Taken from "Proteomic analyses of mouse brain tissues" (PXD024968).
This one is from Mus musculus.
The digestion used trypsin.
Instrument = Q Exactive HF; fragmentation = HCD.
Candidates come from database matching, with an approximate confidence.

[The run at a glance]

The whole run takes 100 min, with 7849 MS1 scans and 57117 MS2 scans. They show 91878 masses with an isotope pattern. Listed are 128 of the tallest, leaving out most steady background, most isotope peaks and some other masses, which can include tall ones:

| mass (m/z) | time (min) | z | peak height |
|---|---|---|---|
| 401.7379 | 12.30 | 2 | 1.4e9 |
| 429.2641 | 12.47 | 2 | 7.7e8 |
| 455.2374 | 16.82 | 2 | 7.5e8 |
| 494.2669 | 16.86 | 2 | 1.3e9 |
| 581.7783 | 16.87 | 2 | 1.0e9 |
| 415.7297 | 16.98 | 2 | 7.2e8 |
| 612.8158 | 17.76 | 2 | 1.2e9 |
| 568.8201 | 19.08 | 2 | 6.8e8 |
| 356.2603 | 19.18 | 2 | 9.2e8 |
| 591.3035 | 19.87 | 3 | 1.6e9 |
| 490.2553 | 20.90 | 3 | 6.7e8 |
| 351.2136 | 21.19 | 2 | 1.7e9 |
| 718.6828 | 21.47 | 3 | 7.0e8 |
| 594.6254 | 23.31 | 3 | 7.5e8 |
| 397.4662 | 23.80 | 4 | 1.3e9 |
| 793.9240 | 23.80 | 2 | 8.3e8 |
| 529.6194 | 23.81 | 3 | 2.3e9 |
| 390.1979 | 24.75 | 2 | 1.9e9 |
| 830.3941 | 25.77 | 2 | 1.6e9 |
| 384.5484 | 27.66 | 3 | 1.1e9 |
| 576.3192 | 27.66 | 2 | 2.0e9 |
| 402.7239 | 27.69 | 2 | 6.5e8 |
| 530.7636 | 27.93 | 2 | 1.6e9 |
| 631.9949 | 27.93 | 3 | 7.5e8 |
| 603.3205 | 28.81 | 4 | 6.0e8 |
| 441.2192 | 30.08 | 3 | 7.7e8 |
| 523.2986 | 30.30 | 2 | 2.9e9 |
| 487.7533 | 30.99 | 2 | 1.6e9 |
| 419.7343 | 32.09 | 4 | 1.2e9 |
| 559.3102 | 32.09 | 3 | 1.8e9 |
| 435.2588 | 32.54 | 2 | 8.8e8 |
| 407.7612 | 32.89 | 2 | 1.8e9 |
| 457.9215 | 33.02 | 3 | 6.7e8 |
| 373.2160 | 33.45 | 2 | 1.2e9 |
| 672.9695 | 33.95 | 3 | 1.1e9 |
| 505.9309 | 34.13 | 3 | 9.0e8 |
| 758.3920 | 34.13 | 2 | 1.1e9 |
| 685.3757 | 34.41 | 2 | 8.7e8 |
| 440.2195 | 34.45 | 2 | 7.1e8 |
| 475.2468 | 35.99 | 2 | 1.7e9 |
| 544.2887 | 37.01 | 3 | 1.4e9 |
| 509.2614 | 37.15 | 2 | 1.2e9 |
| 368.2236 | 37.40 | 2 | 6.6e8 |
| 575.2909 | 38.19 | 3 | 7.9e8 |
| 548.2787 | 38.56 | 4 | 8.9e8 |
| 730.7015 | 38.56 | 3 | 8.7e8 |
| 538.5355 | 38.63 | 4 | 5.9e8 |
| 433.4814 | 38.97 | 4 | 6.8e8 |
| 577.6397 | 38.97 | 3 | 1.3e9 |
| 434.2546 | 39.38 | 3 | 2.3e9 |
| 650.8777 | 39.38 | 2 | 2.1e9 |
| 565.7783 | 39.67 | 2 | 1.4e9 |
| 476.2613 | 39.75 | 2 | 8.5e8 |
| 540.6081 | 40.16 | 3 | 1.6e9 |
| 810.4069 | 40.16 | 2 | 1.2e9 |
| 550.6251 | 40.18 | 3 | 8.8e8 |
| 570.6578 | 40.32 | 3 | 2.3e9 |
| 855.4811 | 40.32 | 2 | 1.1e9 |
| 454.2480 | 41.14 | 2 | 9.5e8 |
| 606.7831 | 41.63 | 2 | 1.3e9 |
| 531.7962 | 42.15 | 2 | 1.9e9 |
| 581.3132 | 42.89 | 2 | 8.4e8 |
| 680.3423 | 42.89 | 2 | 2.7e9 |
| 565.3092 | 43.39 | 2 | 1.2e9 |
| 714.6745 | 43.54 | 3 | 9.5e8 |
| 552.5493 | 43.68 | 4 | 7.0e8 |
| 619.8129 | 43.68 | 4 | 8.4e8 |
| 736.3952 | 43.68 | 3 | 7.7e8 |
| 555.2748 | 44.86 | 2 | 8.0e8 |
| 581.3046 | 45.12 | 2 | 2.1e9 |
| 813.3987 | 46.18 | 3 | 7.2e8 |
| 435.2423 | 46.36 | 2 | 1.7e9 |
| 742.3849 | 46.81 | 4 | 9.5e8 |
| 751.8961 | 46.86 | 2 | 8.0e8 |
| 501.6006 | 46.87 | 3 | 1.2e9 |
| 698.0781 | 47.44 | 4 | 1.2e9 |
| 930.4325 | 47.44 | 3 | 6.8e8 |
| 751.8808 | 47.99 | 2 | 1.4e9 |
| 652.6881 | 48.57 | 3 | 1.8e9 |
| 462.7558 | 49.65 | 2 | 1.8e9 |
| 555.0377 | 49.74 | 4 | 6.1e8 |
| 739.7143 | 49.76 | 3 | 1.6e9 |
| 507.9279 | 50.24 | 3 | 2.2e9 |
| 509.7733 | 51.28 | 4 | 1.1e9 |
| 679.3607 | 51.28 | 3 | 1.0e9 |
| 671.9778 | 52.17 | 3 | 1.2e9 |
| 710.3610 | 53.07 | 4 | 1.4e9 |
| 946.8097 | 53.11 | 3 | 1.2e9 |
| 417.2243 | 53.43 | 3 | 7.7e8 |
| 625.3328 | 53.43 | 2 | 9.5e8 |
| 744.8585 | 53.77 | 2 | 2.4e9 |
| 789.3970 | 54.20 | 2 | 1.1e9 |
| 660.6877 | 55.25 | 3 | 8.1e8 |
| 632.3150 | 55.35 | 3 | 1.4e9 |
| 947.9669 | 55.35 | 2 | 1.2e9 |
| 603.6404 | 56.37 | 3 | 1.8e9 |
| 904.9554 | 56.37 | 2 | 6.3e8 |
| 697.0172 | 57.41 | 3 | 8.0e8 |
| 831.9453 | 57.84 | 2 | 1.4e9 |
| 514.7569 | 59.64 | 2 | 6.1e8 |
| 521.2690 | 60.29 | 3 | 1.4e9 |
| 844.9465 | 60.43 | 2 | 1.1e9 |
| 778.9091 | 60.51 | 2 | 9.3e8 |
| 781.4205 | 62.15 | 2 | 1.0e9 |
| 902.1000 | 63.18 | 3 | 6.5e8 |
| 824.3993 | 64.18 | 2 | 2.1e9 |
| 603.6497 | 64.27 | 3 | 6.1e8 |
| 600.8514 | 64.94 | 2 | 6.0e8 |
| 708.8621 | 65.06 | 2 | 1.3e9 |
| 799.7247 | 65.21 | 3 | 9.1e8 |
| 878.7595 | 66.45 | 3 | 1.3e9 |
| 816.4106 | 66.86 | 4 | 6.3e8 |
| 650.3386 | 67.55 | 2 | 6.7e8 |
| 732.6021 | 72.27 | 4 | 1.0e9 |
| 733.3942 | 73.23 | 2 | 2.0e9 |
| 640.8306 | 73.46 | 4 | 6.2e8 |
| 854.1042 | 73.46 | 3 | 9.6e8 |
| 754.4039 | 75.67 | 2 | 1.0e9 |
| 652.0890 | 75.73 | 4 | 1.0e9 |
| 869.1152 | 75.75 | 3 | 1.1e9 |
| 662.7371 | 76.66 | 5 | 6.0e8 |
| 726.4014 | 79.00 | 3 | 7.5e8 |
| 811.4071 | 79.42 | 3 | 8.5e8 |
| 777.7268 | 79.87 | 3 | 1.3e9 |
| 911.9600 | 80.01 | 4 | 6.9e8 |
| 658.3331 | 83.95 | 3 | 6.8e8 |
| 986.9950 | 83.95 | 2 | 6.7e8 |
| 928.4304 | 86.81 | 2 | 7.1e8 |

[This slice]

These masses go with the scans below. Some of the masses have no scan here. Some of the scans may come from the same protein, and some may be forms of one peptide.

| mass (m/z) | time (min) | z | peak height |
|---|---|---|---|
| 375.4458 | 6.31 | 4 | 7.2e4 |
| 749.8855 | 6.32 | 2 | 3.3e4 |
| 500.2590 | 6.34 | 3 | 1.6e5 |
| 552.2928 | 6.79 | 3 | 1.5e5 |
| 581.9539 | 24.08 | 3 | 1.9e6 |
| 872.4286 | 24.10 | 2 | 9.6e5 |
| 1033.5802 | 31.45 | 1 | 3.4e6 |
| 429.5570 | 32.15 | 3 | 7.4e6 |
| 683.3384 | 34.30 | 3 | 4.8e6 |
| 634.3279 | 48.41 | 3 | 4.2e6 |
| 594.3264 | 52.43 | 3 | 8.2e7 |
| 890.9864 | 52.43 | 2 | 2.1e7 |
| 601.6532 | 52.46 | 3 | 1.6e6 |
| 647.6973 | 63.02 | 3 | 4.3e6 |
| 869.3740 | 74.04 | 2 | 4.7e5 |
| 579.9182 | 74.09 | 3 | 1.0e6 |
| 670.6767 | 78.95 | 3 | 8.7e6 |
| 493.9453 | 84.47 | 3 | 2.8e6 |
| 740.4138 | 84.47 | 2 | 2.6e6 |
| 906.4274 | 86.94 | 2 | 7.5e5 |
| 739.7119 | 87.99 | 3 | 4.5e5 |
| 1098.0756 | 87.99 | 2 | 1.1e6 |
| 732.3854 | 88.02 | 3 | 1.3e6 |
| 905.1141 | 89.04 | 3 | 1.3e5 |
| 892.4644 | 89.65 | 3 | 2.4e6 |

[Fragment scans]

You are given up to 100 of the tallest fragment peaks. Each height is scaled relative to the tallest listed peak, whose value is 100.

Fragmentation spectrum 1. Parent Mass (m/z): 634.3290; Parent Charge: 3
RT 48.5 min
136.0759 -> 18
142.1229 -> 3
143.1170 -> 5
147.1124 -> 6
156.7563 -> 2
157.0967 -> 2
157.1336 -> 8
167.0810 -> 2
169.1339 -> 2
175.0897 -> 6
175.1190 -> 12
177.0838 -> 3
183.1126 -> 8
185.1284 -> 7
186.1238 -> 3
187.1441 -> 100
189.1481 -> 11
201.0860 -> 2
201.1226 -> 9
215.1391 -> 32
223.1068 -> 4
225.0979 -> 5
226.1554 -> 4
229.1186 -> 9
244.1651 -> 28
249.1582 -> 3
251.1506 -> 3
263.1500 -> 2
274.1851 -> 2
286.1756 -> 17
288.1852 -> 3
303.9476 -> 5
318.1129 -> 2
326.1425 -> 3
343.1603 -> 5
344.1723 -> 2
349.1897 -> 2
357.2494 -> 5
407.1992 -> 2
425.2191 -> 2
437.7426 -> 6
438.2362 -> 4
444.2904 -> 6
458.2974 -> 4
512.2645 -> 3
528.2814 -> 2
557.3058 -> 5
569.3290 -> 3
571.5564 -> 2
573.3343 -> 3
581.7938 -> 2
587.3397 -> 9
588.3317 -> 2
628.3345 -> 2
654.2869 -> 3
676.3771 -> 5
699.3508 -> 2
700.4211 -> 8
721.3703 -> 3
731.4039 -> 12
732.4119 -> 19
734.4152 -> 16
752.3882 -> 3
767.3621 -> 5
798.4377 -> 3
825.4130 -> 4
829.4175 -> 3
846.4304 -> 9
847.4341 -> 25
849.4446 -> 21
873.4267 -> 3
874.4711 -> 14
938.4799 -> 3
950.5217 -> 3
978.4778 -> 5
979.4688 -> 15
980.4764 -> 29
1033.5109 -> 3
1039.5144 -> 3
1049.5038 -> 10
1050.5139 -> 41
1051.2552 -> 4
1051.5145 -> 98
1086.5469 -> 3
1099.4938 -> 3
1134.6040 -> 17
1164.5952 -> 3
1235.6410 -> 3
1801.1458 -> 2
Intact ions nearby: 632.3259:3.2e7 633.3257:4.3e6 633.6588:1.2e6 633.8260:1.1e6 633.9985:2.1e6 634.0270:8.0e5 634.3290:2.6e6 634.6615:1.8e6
Fragment assignments:
y_1 +K: 147.1124
y_2 +P: 244.1651
y_3 +L: 357.2494
y_4 +T: 458.2974
y_5 +E: 587.3397
y_6 +I: 700.4211
y_8 +SY: 950.5217
y_10 +PS: 1134.6040
y_11 +T: 1235.6410
b_2 +LD: 229.1186
b_3 +N: 343.1603
b_7: 767.3621
b_15++: 829.4175
y_2-H2O: 226.1554
y_5-H2O: 569.3290
y_13-H2O++: 721.3703
a_2: 201.1226
Y immonium: 136.0759
Best match: LDNVSHTPSSYIETLPK, 99%

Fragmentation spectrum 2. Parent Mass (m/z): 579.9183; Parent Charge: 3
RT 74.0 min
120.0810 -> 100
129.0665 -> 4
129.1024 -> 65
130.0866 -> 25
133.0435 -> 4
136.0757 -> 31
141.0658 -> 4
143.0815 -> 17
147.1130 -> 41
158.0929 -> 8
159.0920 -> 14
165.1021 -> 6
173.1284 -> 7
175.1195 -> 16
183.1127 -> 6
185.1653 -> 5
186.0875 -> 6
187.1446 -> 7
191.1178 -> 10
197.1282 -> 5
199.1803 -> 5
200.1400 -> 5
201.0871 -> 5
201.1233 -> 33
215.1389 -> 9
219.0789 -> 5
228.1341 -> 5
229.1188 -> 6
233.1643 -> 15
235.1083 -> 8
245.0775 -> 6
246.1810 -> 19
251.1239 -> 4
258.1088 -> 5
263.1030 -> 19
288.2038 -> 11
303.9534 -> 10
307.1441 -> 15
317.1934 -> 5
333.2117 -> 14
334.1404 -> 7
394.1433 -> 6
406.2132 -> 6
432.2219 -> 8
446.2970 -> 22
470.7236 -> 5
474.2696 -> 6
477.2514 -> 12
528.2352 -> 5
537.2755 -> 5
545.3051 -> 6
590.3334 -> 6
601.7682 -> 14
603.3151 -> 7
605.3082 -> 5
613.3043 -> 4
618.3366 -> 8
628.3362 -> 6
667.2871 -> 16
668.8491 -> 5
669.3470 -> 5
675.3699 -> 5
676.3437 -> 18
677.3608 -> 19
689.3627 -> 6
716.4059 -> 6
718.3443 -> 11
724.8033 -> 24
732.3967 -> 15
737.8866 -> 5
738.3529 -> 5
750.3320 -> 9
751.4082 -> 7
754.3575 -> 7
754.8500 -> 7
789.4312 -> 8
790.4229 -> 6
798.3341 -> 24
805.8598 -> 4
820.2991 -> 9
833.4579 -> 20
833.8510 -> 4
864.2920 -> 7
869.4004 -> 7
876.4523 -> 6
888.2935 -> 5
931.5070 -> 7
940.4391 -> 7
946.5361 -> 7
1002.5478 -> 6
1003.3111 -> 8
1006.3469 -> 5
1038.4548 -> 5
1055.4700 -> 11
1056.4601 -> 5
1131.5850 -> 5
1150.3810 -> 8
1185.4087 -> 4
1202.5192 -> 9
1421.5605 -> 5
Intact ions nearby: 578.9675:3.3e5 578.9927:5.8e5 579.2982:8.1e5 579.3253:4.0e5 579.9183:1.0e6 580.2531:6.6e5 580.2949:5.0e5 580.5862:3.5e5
Fragment assignments:
y_1 +K: 147.1130
y_2 +V: 246.1810
y_3 +S: 333.2117
y_4 +I: 446.2970
y_6 +GD: 618.3366
y_7 +G: 675.3699
y_8 +G: 732.3967
y_9 +D(na): 869.4004
y_10 +A: 940.4391
y_10++: 470.7236
y_11 +D: 1055.4700
y_11++: 528.2352
y_12 +F: 1202.5192
y_12++: 601.7682
y_13++ +M: 667.2871
y_14++ +D: 724.8033
y_15++ +F: 798.3341
y_16++ +A: 833.8510
b_2 +AA: 143.0815
b_9: 1006.3469
y_1-H2O: 129.1024
y_1-NH3: 130.0866
y_4-NH3++: 215.1389
y_11-NH3: 1038.4548
AFD internal: 334.1404
FDM internal: 394.1433
F immonium: 120.0810
Best match: AAFDMFDADGGGDISVK, carrying a sodium ion in place of a proton (+21.982 Da) at an undetermined site, 90%

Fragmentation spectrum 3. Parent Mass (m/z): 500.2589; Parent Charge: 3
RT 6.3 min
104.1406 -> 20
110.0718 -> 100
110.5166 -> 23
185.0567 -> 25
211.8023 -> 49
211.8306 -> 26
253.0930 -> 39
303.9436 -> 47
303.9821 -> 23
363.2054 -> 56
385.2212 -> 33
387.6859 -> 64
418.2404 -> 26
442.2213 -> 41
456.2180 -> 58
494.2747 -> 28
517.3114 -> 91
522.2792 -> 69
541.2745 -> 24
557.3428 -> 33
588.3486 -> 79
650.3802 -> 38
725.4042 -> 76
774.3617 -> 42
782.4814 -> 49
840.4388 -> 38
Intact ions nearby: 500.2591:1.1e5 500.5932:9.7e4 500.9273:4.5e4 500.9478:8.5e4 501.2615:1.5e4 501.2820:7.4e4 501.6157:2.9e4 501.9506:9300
Fragment assignments:
y_4: 418.2404
y_5 +V: 517.3114
y_6 +A: 588.3486
y_7 +H: 725.4042
y_7++: 363.2054
y_8 +D: 840.4388
b_3 +RVE: 385.2212
b_4 +H: 522.2792
b_6 +HD: 774.3617
b_6++: 387.6859
b_7++ +H: 456.2180
b_9++ +AV: 541.2745
HD internal: 253.0930
H immonium: 110.0718
Best match: RVEHHDHAVVSGR, 99%

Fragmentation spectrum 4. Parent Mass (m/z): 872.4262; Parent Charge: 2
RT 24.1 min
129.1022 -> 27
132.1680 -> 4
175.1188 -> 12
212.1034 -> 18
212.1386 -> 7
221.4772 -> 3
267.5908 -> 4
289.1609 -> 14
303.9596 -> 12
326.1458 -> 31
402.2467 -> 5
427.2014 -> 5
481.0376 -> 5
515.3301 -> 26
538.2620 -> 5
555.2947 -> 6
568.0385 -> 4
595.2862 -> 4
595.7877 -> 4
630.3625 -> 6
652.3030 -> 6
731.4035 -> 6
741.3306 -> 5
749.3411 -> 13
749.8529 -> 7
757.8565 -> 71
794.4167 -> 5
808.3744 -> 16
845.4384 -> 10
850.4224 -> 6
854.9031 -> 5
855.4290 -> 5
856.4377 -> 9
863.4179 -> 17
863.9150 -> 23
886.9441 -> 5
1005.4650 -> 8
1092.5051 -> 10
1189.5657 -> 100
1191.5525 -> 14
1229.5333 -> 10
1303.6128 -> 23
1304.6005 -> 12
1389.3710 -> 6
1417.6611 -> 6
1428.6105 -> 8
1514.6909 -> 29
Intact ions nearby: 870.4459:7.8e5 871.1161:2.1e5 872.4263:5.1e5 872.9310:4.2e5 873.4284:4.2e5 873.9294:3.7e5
Fragment assignments:
y_1 +R: 175.1188
y_2 +N: 289.1609
y_3 +I: 402.2467
y_4 +L: 515.3301
y_5 +D: 630.3625
y_6 +T: 731.4035
y_7 +N: 845.4384
y_8 +C(cam): 1005.4650
y_9 +S: 1092.5051
y_10 +P: 1189.5657
y_10++: 595.2862
y_11 +N: 1303.6128
y_11++: 652.3030
y_12 +N: 1417.6611
y_13 +P: 1514.6909
y_13++: 757.8565
y_14++ +T: 808.3744
b_5: 555.2947
b_11: 1229.5333
y_13-NH3++: 749.3411
b_2-H2O: 212.1386
b_5-NH3: 538.2620
precursor-H2O++: 863.4179
precursor-NH3++: 863.9150
PN internal: 212.1034
PNN internal: 326.1458
y_10++ iso1: 595.7877
Best match: KTPNNPSC(cam)NTDLINR, 99%

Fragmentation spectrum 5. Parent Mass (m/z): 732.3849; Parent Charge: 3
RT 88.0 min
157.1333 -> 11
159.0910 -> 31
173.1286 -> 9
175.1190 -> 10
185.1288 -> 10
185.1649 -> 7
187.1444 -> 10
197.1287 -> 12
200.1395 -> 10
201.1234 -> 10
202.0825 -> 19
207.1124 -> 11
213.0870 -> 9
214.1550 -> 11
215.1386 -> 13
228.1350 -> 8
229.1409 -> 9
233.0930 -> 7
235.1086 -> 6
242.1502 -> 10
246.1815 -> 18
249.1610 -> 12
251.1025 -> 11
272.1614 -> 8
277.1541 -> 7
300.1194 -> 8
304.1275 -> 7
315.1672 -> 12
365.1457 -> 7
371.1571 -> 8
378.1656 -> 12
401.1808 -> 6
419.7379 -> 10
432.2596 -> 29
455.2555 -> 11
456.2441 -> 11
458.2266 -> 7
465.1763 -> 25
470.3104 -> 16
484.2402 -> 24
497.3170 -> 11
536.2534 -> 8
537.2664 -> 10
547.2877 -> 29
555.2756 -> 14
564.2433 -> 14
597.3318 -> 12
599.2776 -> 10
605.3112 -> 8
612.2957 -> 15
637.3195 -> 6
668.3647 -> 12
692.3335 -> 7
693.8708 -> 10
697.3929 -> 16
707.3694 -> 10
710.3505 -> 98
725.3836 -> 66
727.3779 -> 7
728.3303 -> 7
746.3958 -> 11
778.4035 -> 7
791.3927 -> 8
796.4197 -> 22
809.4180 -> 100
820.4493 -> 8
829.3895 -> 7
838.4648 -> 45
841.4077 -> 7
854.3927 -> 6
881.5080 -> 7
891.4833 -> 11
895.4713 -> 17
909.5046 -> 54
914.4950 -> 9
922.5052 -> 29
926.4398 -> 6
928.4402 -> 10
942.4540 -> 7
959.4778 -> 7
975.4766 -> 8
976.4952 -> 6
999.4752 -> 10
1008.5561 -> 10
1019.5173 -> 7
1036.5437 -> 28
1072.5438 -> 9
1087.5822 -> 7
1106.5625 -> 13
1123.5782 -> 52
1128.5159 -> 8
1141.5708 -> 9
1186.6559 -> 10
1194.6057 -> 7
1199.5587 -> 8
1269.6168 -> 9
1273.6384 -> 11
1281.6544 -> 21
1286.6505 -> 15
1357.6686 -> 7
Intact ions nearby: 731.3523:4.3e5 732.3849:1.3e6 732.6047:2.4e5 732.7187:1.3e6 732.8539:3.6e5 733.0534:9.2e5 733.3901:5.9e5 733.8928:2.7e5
Fragment assignments:
y_2 +VK: 246.1815
y_3 +W: 432.2596
y_4 +D: 547.2877
y_5 +Y: 710.3505
y_6 +V: 809.4180
y_7 +L: 922.5052
y_8 +N: 1036.5437
y_9 +S: 1123.5782
y_10 +Y: 1286.6505
y_11 +A: 1357.6686
b_5: 484.2402
b_6 +L: 597.3318
b_7 +A: 668.3647
b_8 +G: 725.3836
b_9 +L: 838.4648
b_10 +A: 909.5046
b_13 +YSN: 1273.6384
y_5-H2O: 692.3335
y_8-NH3: 1019.5173
y_9-NH3: 1106.5625
y_10-NH3: 1269.6168
y_12-NH3++: 727.3779
y_14-NH3++: 791.3927
b_8-H2O: 707.3694
b_9-H2O: 820.4493
b_10-H2O: 891.4833
a_5: 456.2441
a_8: 697.3929
a_10: 881.5080
AL-CO internal: 157.1333
AL internal: 185.1288
NL-CO internal: 200.1395
SN internal: 202.0825
AY-CO internal: 207.1124
PD internal: 213.0870
NL internal: 228.1350
YS-H2O internal: 233.0930
AY internal: 235.1086
LAG internal: 242.1502
YS internal: 251.1025
SAL internal: 272.1614
PDS internal: 300.1194
SNL internal: 315.1672
YSN internal: 365.1457
PDSA internal: 371.1571
VYD internal: 378.1656
DWV internal: 401.1808
YDW internal: 465.1763
PDSALA internal: 555.2756
VYDW internal: 564.2433
W immonium: 159.0910
Best match: LPDSALAGLAYSNLVYDWVK, 99%

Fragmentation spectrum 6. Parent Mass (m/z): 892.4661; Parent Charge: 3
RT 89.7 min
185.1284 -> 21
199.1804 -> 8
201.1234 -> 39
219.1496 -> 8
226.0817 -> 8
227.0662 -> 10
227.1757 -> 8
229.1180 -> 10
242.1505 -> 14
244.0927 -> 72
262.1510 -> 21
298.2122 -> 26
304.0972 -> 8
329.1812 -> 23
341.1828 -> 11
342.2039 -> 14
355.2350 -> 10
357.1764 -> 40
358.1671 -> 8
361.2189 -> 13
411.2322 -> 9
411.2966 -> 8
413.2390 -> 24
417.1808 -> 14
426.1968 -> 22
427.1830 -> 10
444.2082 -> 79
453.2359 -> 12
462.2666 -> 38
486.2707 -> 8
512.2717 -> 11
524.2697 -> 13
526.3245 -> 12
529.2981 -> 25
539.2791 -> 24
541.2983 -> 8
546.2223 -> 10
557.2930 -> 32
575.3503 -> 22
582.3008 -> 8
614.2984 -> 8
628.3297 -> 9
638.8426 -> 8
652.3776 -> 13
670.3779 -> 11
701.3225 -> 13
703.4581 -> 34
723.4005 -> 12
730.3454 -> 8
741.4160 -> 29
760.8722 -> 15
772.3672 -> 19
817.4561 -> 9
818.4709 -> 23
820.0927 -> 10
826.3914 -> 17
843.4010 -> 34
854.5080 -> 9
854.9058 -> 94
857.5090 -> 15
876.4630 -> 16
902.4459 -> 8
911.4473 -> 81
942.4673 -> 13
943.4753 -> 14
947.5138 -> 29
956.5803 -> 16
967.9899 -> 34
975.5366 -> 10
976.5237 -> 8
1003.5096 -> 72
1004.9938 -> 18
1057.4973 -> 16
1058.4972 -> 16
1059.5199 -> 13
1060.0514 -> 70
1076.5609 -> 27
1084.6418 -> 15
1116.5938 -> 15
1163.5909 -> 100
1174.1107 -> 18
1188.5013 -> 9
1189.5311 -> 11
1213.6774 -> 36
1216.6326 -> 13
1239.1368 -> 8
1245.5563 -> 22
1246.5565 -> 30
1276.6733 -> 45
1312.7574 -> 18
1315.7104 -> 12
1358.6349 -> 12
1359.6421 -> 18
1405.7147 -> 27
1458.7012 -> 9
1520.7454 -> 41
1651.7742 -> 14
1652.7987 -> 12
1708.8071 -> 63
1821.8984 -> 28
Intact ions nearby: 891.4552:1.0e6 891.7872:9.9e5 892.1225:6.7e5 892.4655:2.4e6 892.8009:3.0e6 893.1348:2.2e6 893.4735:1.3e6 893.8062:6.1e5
Fragment assignments:
y_2 +SR: 262.1510
y_3 +V: 361.2189
y_4 +T: 462.2666
y_5 +L: 575.3503
y_7 +DK: 818.4709
y_8 +E: 947.5138
y_9 +E: 1076.5609
y_10 +S: 1163.5909
y_10++: 582.3008
y_11 +L: 1276.6733
y_11++: 638.8426
y_12 +E: 1405.7147
y_13 +D: 1520.7454
y_13++: 760.8722
y_14 +M: 1651.7742
y_14++: 826.3914
y_15 +G: 1708.8071
y_15++: 854.9058
y_16 +L: 1821.8984
y_16++: 911.4473
y_17++ +I: 967.9899
y_18++ +A: 1003.5096
y_19++ +I: 1060.0514
y_20++ +I: 1116.5938
y_21++ +D: 1174.1107
b_2 +SL: 201.1234
b_3 +Q: 329.1812
b_4 +D: 444.2082
b_5 +I: 557.2930
b_6 +I: 670.3779
b_7 +A: 741.4160
y_16-H2O++: 902.4459
b_4-H2O: 426.1968
b_4-NH3: 427.1830
b_5-H2O: 539.2791
b_7-H2O: 723.4005
a_5: 529.2981
IA internal: 185.1284
II-CO internal: 199.1804
II internal: 227.1757
DI internal: 229.1180
LQ internal: 242.1505
QD internal: 244.0927
IIA internal: 298.2122
GMD internal: 304.0972
DII internal: 342.2039
AILG internal: 355.2350
LQD internal: 357.1764
IIAI internal: 411.2966
DIIA internal: 413.2390
LGMD internal: 417.1808
Best match: SLQDIIAILGMDELSEEDKLTVSR, 99%

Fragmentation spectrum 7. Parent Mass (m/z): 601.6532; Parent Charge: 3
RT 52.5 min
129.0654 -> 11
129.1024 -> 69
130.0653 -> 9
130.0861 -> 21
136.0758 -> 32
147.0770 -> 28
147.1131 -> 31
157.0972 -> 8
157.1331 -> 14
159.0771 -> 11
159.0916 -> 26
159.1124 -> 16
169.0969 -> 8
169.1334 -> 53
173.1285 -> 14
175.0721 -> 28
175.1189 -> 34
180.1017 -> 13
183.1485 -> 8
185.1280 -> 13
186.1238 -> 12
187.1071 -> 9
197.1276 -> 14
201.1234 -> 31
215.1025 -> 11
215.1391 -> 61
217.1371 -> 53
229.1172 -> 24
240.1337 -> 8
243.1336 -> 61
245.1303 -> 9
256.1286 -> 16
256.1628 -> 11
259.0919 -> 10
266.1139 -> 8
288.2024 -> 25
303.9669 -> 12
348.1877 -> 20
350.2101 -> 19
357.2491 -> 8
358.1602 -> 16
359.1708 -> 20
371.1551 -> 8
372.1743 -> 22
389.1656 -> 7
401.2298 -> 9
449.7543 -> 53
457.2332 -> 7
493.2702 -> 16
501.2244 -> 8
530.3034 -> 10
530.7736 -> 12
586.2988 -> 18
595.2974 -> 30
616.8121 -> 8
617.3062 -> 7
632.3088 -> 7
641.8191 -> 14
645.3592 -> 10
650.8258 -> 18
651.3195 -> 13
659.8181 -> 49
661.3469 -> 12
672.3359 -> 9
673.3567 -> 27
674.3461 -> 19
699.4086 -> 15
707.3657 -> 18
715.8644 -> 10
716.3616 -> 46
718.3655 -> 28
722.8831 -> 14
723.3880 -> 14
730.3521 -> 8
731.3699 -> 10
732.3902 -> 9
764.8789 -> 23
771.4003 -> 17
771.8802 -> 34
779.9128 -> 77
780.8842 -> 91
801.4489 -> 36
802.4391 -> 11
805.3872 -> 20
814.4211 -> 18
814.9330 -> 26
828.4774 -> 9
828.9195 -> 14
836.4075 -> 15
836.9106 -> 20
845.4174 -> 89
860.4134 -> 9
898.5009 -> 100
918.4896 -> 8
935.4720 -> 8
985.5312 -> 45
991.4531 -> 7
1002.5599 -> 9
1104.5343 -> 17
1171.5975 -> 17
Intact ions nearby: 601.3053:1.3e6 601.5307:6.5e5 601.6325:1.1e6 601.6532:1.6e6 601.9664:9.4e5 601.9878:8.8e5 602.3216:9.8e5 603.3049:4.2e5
Fragment assignments:
y_1 +K: 147.1131
y_3 +PI: 357.2491
y_6 +ERG: 699.4086
y_6++: 350.2101
y_7 +D(na): 836.4075
y_11++: 616.8121
y_12++ +I: 673.3567
y_13++ +V: 722.8831
y_14++ +N: 779.9128
y_15++ +M: 845.4174
b_2 +IM: 245.1303
b_3 +N: 359.1708
b_10: 1104.5343
b_15++: 828.9195
y_1-H2O: 129.1024
y_1-NH3: 130.0861
y_14-NH3++: 771.4003
y_15-NH3++: 836.9106
a_2: 217.1371
y_13++ iso1: 723.3880
Best match: IMNVIGEPIDERGPIK plus a sodium ion in place of a proton (+21.982 Da), site not determined, 90%

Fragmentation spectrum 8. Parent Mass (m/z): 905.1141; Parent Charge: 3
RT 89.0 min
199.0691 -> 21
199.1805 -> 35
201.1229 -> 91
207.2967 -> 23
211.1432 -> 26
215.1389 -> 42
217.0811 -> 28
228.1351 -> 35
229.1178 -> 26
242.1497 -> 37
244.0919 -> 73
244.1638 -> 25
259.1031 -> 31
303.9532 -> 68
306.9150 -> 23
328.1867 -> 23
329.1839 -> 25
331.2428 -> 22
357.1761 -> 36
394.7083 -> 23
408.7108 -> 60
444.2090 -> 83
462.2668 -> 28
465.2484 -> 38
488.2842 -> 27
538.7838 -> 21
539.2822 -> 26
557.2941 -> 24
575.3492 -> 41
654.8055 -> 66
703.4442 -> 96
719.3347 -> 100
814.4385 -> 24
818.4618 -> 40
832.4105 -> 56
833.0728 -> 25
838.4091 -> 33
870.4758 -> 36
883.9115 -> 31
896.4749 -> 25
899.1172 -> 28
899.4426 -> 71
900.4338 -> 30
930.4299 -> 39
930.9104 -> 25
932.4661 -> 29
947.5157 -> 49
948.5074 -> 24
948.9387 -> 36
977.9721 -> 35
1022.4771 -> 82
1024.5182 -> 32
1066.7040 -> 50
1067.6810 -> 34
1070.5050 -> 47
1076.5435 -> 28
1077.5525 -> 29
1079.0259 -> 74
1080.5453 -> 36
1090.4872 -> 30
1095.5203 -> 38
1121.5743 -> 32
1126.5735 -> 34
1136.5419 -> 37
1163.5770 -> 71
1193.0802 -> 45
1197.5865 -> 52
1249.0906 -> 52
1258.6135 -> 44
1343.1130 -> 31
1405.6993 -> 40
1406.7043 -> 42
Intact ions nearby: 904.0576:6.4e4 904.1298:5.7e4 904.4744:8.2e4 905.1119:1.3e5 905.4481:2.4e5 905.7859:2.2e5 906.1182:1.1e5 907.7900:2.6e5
Against scan 6, the neutral mass is about 37.94 Da heavier. Recurring here: that scan's b_5, y_4, y_5, y_7, y_8, y_9, y_10 and y_12. Shifted by that mass, divided by the ion's charge: that scan's y_16++ to 930.4299, y_18++ to 1022.4771, y_19++ to 1079.0259, y_21++ to 1193.0802.
Fragment assignments:
y_4: 462.2668
y_5 +L: 575.3492
y_6 +K: 703.4442
y_7 +D: 818.4618
y_8 +E: 947.5157
y_9 +E: 1076.5435
y_9++: 538.7838
y_10 +S: 1163.5770
y_12 +EL: 1405.6993
y_16++: 930.4299
y_18++ +AI: 1022.4771
y_19++ +I: 1079.0259
y_21++ +DI: 1193.0802
y_22+++ +Q: 838.4091
b_2 +SL: 201.1229
b_3 +Q: 329.1839
b_4 +D: 444.2090
b_5 +I: 557.2941
y_8-H2O++: 465.2484
y_17-H2O++: 977.9721
y_19-NH3++: 1070.5050
y_20-H2O++: 1126.5735
b_5-H2O: 539.2822
precursor-H2O+++: 899.1172
precursor-NH3+++: 899.4426
LQD internal: 357.1761
y_9 iso1: 1077.5525
y_12 iso1: 1406.7043
Best match: SLQDIIAILGMDELSEEDKLTVSR, carrying a calcium ion in place of two protons (+37.947 Da) at an undetermined site, 90%

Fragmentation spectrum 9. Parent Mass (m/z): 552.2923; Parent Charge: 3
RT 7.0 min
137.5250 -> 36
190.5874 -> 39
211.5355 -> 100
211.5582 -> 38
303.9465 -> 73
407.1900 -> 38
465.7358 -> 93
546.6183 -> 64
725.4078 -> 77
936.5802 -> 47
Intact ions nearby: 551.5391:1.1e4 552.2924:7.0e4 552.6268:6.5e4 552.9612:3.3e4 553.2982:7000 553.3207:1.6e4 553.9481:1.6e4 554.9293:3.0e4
Fragment assignments:
y_7: 725.4078
b_7++: 465.7358
precursor-NH3+++: 546.6183
Best match: RRVEHHDHAVVSGR, 60%

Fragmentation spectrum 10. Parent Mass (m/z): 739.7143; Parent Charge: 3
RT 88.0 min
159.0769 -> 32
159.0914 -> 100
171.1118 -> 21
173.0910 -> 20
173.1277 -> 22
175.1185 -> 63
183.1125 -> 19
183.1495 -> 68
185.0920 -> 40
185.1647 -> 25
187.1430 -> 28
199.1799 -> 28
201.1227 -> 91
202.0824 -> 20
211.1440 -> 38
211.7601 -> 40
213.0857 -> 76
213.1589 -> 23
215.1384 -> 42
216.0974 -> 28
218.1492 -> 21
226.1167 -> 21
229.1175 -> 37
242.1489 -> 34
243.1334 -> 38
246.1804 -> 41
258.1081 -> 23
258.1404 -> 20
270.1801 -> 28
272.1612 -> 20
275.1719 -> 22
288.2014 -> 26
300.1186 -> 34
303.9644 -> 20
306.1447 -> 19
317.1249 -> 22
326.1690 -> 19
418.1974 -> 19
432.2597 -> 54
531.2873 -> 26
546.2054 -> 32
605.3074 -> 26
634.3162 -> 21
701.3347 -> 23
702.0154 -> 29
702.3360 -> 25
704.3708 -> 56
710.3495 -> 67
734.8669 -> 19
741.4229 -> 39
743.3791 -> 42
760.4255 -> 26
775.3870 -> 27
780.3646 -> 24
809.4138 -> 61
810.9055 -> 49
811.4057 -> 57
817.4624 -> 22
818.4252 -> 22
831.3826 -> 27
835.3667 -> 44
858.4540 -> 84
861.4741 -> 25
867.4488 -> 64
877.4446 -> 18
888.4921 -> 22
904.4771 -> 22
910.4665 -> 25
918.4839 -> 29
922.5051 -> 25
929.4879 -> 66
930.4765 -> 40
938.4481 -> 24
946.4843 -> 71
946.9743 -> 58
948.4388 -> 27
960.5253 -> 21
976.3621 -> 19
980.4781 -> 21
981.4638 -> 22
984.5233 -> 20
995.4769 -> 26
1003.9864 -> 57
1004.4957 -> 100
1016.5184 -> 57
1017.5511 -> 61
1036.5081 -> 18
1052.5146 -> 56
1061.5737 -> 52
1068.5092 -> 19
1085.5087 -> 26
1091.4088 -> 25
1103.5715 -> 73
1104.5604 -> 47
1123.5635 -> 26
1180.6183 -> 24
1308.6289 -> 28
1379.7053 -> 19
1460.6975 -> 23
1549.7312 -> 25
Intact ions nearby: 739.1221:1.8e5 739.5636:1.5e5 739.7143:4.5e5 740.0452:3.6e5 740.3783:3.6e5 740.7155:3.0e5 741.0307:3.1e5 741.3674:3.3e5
Fragment assignments: no assignments
Best match: not identified

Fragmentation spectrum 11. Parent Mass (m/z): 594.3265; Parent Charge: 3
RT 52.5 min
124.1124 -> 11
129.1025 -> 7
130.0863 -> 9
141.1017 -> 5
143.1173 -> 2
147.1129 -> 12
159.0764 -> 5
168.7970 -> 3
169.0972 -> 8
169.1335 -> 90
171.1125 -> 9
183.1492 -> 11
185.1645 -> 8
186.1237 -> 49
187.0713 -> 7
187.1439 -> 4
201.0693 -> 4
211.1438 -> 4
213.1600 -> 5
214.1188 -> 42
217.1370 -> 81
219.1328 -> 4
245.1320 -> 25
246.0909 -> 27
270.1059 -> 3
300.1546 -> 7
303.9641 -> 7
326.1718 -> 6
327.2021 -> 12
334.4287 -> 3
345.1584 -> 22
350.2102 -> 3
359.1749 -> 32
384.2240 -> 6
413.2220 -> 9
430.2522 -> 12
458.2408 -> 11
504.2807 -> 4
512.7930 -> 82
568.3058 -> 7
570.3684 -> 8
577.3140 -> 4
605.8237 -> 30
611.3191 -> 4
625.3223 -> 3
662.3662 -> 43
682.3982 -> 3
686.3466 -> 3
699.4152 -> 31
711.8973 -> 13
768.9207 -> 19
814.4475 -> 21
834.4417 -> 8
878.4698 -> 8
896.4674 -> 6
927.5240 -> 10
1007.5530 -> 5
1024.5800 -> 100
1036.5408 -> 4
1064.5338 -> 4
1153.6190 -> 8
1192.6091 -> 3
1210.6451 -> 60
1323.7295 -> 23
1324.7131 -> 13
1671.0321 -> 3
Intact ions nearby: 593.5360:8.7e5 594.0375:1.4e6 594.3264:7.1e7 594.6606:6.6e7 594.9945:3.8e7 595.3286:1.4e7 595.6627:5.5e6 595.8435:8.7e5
Compared with scan 7, the neutral mass is about 21.98 Da lighter. Recurring here: that scan's b_2, b_3, y_1, y_6 and y_6++. Shifted by that mass, divided by the ion's charge: scan 7's y_11++ to 605.8237, y_12++ to 662.3662, y_13++ to 711.8973, y_14++ to 768.9207, y_15++ to 834.4417.
Fragment assignments:
y_1 +K: 147.1129
y_5: 570.3684
y_6 +E: 699.4152
y_6++: 350.2102
y_7 +D: 814.4475
y_8 +I: 927.5240
y_9 +P: 1024.5800
y_9++: 512.7930
y_10 +E: 1153.6190
y_10++: 577.3140
y_11 +G: 1210.6451
y_11++: 605.8237
y_12 +I: 1323.7295
y_12++: 662.3662
y_13++ +V: 711.8973
y_14++ +N: 768.9207
y_15++ +M: 834.4417
b_2 +IM: 245.1320
b_3 +N: 359.1749
b_4 +V: 458.2408
y_1-H2O: 129.1025
y_1-NH3: 130.0863
y_9-NH3: 1007.5530
y_9-NH3++: 504.2807
y_10-H2O++: 568.3058
b_6-NH3: 611.3191
b_10-H2O: 1064.5338
a_2: 217.1370
IG-CO internal: 143.1173
GE-CO internal: 159.0764
IG internal: 171.1125
PI-CO internal: 183.1492
VI-CO internal: 185.1645
NV-CO internal: 186.1237
GE internal: 187.0713
PI internal: 211.1438
VI internal: 213.1600
NV internal: 214.1188
MN internal: 246.0909
IGE internal: 300.1546
PID internal: 326.1718
NVI internal: 327.2021
MNV internal: 345.1584
NVIG internal: 384.2240
Best match: IMNVIGEPIDERGPIK, 99%

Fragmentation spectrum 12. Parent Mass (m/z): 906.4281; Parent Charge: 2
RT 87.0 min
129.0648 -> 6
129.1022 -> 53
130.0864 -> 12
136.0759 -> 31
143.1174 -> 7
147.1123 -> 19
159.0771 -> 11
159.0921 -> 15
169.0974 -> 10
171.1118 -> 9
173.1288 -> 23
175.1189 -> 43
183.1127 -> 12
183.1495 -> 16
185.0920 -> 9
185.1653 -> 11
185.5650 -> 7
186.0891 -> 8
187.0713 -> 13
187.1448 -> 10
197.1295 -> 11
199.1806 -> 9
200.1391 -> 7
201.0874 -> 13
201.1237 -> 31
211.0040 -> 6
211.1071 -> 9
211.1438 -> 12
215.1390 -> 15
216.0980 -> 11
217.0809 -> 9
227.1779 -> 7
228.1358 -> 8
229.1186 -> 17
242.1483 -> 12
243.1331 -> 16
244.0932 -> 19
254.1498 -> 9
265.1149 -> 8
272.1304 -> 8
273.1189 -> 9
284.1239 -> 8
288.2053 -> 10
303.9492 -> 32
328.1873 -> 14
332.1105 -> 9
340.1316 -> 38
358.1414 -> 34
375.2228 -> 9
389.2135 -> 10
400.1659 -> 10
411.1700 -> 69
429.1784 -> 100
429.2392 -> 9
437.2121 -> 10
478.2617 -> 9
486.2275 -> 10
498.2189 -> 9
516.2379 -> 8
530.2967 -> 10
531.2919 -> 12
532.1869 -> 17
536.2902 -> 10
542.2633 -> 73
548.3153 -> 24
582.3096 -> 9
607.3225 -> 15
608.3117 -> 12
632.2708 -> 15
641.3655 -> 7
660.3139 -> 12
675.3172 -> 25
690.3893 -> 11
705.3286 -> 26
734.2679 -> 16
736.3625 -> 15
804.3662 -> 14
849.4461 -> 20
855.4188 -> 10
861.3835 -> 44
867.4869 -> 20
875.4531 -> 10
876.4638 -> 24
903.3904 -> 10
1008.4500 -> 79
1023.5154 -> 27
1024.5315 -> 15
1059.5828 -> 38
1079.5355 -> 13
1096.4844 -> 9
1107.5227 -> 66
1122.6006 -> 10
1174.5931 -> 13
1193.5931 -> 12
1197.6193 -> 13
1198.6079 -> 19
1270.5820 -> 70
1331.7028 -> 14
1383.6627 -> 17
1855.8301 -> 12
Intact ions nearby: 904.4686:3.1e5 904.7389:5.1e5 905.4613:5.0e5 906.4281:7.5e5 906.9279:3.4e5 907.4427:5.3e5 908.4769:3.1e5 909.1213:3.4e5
Fragment assignments:
y_1 +R: 175.1189
y_3 +FD: 437.2121
y_5 +TH: 675.3172
y_6 +E: 804.3662
y_7 +G: 861.3835
y_8 +F: 1008.4500
y_9 +V: 1107.5227
y_10 +Y: 1270.5820
y_11 +L: 1383.6627
b_3 +C(pyrocam)IT: 358.1414
b_4 +A: 429.1784
b_5 +L: 542.2633
b_6 +Y: 705.3286
y_2-H2O: 272.1304
y_2-NH3: 273.1189
b_3-H2O: 340.1316
b_4-H2O: 411.1700
GE-CO internal: 159.0771
GE internal: 187.0713
IT-CO internal: 187.1448
IT-H2O internal: 197.1295
IT internal: 215.1390
Y immonium: 136.0759
Best match: C(pyrocam)ITALYVFGETHFDR, 70%

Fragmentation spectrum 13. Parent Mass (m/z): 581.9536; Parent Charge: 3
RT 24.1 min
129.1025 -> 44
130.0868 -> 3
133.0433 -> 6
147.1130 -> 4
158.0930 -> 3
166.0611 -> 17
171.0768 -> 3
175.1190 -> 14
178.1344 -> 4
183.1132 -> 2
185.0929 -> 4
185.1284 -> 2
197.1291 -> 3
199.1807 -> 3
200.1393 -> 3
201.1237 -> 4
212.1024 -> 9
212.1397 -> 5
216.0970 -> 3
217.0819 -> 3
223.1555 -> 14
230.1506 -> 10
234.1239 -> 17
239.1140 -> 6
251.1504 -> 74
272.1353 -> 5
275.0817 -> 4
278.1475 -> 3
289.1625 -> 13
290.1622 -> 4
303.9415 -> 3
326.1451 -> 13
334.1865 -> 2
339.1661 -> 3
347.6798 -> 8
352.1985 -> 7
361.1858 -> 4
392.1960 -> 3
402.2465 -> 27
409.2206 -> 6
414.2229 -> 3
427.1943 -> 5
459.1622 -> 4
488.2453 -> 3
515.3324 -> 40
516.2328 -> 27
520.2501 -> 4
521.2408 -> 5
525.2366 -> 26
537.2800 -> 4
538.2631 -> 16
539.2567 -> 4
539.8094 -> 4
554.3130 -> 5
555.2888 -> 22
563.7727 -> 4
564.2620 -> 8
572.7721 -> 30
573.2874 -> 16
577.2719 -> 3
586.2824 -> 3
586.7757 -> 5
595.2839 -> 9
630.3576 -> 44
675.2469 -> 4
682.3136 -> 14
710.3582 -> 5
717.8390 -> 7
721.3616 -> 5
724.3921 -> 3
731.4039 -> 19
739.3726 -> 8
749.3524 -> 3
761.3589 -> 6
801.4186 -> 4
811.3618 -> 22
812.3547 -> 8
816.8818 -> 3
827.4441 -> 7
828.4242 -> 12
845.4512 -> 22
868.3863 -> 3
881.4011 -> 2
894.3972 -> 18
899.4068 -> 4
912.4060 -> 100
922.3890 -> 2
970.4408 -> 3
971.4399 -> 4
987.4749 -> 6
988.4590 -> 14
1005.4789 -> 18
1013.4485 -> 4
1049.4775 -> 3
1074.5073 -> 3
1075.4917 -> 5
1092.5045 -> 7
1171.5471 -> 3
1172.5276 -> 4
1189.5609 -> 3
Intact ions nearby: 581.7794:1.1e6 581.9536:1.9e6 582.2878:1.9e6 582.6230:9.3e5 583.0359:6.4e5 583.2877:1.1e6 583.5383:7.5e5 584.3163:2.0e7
Same neutral mass as scan 4, at another charge and at about the same time. The peaks in common include that scan's y_4, y_5, y_6, y_7, y_8, y_9, y_10 and y_10++.
Fragment assignments:
y_1 +R: 175.1190
y_2 +N: 289.1625
y_3 +I: 402.2465
y_4 +L: 515.3324
y_5 +D: 630.3576
y_6 +T: 731.4039
y_7 +N: 845.4512
y_8 +C(cam): 1005.4789
y_9 +S: 1092.5045
y_10 +P: 1189.5609
y_10++: 595.2839
y_14+++: 539.2567
b_2 +KT: 230.1506
b_5 +PNN: 555.2888
b_5++: 278.1475
b_7 +PS: 739.3726
b_8 +C(cam): 899.4068
b_9 +N: 1013.4485
y_1-NH3: 158.0930
y_2-NH3: 272.1353
y_7-H2O: 827.4441
y_7-NH3: 828.4242
y_7-H2O++: 414.2229
y_8-H2O: 987.4749
y_8-NH3: 988.4590
y_9-H2O: 1074.5073
y_9-NH3: 1075.4917
y_10-H2O: 1171.5471
y_10-NH3: 1172.5276
y_10-H2O++: 586.2824
y_10-NH3++: 586.7757
b_2-H2O: 212.1397
b_5-H2O: 537.2800
b_5-NH3: 538.2631
b_7-H2O: 721.3616
b_7-H2O++: 361.1858
b_8-H2O: 881.4011
PNN internal: 326.1451
TPNN internal: 427.1943
C(cam) immonium: 133.0433
Best match: KTPNNPSC(cam)NTDLINR, 99%
Likely also present: LHTESGEFSR, charge 2, m/z 581.78; its peaks: b_2 251.1504, b_3 352.1985, y_3 409.2206, y_6 682.3136, y_7 811.3618, y_8 912.4060

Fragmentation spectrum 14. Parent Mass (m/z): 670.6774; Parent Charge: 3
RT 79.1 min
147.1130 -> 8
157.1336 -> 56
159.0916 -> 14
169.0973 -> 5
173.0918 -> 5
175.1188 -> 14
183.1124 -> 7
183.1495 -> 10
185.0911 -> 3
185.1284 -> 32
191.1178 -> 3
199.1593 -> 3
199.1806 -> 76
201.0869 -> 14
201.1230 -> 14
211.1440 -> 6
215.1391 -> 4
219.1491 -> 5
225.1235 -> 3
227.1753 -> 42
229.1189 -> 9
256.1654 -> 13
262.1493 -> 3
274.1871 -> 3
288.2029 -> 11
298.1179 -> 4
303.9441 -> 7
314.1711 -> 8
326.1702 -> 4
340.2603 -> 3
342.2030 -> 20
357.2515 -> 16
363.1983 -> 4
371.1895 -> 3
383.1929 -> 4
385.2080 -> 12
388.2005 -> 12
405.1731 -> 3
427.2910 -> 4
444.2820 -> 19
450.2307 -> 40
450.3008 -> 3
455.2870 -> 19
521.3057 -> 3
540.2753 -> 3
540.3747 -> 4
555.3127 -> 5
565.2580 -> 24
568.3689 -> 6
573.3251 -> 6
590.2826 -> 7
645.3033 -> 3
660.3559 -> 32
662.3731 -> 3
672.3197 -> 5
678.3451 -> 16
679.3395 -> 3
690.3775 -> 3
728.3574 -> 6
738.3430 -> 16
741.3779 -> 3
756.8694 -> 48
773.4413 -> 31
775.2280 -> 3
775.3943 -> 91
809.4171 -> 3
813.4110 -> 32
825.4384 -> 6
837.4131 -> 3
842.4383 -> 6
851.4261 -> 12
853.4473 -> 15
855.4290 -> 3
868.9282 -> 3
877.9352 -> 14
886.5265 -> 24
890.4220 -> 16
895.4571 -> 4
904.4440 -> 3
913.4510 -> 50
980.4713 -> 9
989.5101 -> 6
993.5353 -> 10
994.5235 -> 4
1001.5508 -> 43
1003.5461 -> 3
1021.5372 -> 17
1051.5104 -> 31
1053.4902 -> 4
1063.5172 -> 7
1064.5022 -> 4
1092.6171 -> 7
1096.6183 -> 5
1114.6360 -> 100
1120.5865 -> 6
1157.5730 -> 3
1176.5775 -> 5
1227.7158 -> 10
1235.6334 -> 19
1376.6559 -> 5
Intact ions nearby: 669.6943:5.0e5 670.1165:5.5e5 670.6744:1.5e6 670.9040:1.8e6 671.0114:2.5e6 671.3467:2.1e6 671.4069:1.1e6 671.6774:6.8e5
Fragment assignments: no assignments
Best match: unassigned

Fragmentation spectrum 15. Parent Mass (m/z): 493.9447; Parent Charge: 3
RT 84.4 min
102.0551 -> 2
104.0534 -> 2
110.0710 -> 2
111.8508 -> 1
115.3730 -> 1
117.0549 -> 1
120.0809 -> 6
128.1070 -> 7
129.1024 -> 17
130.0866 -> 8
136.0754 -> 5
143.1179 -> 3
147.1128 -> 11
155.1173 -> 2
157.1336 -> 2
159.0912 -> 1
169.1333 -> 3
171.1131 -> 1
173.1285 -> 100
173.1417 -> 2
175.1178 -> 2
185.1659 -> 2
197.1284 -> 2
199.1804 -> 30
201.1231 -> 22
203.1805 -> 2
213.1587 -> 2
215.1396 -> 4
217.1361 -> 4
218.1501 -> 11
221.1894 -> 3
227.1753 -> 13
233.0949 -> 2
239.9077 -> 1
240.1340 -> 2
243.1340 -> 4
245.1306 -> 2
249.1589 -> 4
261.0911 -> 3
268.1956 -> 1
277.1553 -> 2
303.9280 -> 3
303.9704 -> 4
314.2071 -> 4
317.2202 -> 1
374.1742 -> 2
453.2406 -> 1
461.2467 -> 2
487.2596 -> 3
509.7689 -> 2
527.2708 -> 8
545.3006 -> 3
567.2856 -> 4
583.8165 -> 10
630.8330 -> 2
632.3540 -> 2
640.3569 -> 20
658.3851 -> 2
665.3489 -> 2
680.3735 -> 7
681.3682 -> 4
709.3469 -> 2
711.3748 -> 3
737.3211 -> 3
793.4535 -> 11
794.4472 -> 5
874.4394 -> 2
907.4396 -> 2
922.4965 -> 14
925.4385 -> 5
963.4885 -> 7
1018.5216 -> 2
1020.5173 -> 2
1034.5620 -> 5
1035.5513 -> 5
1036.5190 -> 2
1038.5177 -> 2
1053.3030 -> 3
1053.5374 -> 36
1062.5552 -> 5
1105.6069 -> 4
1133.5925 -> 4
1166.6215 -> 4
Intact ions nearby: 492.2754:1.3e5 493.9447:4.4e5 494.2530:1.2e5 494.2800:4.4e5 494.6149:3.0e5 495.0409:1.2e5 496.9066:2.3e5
Fragment assignments:
y_1 +K: 147.1128
y_2 +A: 218.1501
y_3 +V: 317.2202
y_5 +NN: 545.3006
y_6 +I: 658.3851
y_8 +E(na)L: 922.4965
y_9 +M: 1053.5374
y_9++: 527.2708
y_10 +I: 1166.6215
y_10++: 583.8165
y_11++ +L: 640.3569
b_2 +TV: 201.1231
b_3 +L: 314.2071
y_1-H2O: 129.1024
y_1-NH3: 130.0866
y_8-NH3++: 453.2406
y_9-NH3: 1036.5190
a_2: 173.1285
VA-CO internal: 143.1179
VA internal: 171.1131
VL-CO internal: 185.1659
LI-CO internal: 199.1804
VL internal: 213.1587
IM-CO internal: 217.1361
LI internal: 227.1753
IM internal: 245.1306
M immonium: 104.0534
Best match: TVLIMELINNVAK with a sodium ion in place of a proton (+21.982 Da) (unlocalised), 90%

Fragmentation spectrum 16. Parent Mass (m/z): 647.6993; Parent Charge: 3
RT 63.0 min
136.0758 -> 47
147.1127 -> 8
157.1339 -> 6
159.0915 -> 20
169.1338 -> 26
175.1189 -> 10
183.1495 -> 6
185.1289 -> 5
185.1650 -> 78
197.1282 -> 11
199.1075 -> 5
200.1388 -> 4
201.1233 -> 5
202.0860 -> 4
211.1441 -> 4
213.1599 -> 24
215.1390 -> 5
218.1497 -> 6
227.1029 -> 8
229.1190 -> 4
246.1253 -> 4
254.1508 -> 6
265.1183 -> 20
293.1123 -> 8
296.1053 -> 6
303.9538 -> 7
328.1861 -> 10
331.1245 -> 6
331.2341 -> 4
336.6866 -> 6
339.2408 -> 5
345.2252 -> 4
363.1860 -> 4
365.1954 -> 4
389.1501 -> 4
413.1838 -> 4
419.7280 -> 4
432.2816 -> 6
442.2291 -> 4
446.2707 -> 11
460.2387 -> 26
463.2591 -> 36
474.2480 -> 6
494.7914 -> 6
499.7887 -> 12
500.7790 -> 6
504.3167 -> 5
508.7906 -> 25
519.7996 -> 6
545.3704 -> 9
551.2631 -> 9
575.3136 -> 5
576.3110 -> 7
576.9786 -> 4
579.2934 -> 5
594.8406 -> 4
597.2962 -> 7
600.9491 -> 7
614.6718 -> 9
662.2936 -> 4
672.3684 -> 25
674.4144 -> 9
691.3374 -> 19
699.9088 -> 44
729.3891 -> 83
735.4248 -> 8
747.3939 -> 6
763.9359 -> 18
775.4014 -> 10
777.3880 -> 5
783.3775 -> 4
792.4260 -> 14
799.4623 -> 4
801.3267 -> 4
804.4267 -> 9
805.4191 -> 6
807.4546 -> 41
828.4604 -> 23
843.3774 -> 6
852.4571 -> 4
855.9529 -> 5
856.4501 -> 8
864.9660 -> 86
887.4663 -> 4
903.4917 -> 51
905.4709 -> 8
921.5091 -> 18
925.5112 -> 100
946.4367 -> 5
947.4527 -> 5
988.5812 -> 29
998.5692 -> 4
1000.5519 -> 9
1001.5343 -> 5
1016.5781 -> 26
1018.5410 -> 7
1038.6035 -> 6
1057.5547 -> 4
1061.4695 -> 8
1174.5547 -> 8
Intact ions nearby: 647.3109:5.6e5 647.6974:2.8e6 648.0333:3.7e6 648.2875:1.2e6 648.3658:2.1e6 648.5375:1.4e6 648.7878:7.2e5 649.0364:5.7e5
Fragment assignments: no assignments
Best match: unidentified

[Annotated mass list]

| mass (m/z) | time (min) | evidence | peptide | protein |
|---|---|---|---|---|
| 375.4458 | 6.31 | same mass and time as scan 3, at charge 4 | RVEHHDHAVVSGR | Aifm1 |
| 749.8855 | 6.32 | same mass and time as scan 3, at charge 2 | RVEHHDHAVVSGR | Aifm1 |
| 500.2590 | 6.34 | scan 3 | RVEHHDHAVVSGR | Aifm1 |
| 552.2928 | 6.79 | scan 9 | RRVEHHDHAVVSGR (uncertain) | Aifm1, if the peptide is right |
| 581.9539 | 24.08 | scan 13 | KTPNNPSC(cam)NTDLINR | Cacna2d1 |
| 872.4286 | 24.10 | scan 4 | KTPNNPSC(cam)NTDLINR | Cacna2d1 |
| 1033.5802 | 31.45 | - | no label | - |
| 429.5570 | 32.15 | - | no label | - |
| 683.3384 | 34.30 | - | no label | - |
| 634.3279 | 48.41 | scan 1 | LDNVSHTPSSYIETLPK | Nap1l4 |
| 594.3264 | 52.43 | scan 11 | IMNVIGEPIDERGPIK | Atp5f1b |
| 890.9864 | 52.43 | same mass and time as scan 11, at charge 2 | IMNVIGEPIDERGPIK | Atp5f1b |
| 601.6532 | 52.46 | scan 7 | IMNVIGEPIDERGPIK and a sodium ion in place of a proton (+21.982 Da), position not fixed by the fragments | Atp5f1b |
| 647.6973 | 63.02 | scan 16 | no label | - |
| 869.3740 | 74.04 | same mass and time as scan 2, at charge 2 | AAFDMFDADGGGDISVK with a sodium ion in place of a proton (+21.982 Da) (unlocalised) | Tnnc2 |
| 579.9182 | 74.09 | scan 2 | AAFDMFDADGGGDISVK and a sodium ion in place of a proton (+21.982 Da), position not fixed by the fragments | Tnnc2 |
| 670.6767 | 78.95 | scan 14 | no label | - |
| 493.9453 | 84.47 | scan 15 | TVLIMELINNVAK plus a sodium ion in place of a proton (+21.982 Da), site not determined | Atp5f1b |
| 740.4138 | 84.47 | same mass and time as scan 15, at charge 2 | TVLIMELINNVAK with a sodium ion in place of a proton (+21.982 Da); the site is not settled | Atp5f1b |
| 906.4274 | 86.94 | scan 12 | C(pyrocam)ITALYVFGETHFDR (uncertain) | Hhatl, if the peptide is right |
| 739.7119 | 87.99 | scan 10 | no label | - |
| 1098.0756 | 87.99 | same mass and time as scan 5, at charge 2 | LPDSALAGLAYSNLVYDWVK | Hhatl |
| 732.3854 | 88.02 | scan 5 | LPDSALAGLAYSNLVYDWVK | Hhatl |
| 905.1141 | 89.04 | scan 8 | SLQDIIAILGMDELSEEDKLTVSR with a calcium ion in place of two protons (+37.947 Da) (unlocalised) | Atp5f1b |
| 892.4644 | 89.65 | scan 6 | SLQDIIAILGMDELSEEDKLTVSR | Atp5f1b |

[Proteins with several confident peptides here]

- Scans 6, 7, 8, 11 and 15: 3 peptides of ATP synthase F(1) complex catalytic subunit beta, mitochondrial (Atp5f1b, P56480). These scans cover residues 144-159, 213-225 and 433-456 of its 529 residues.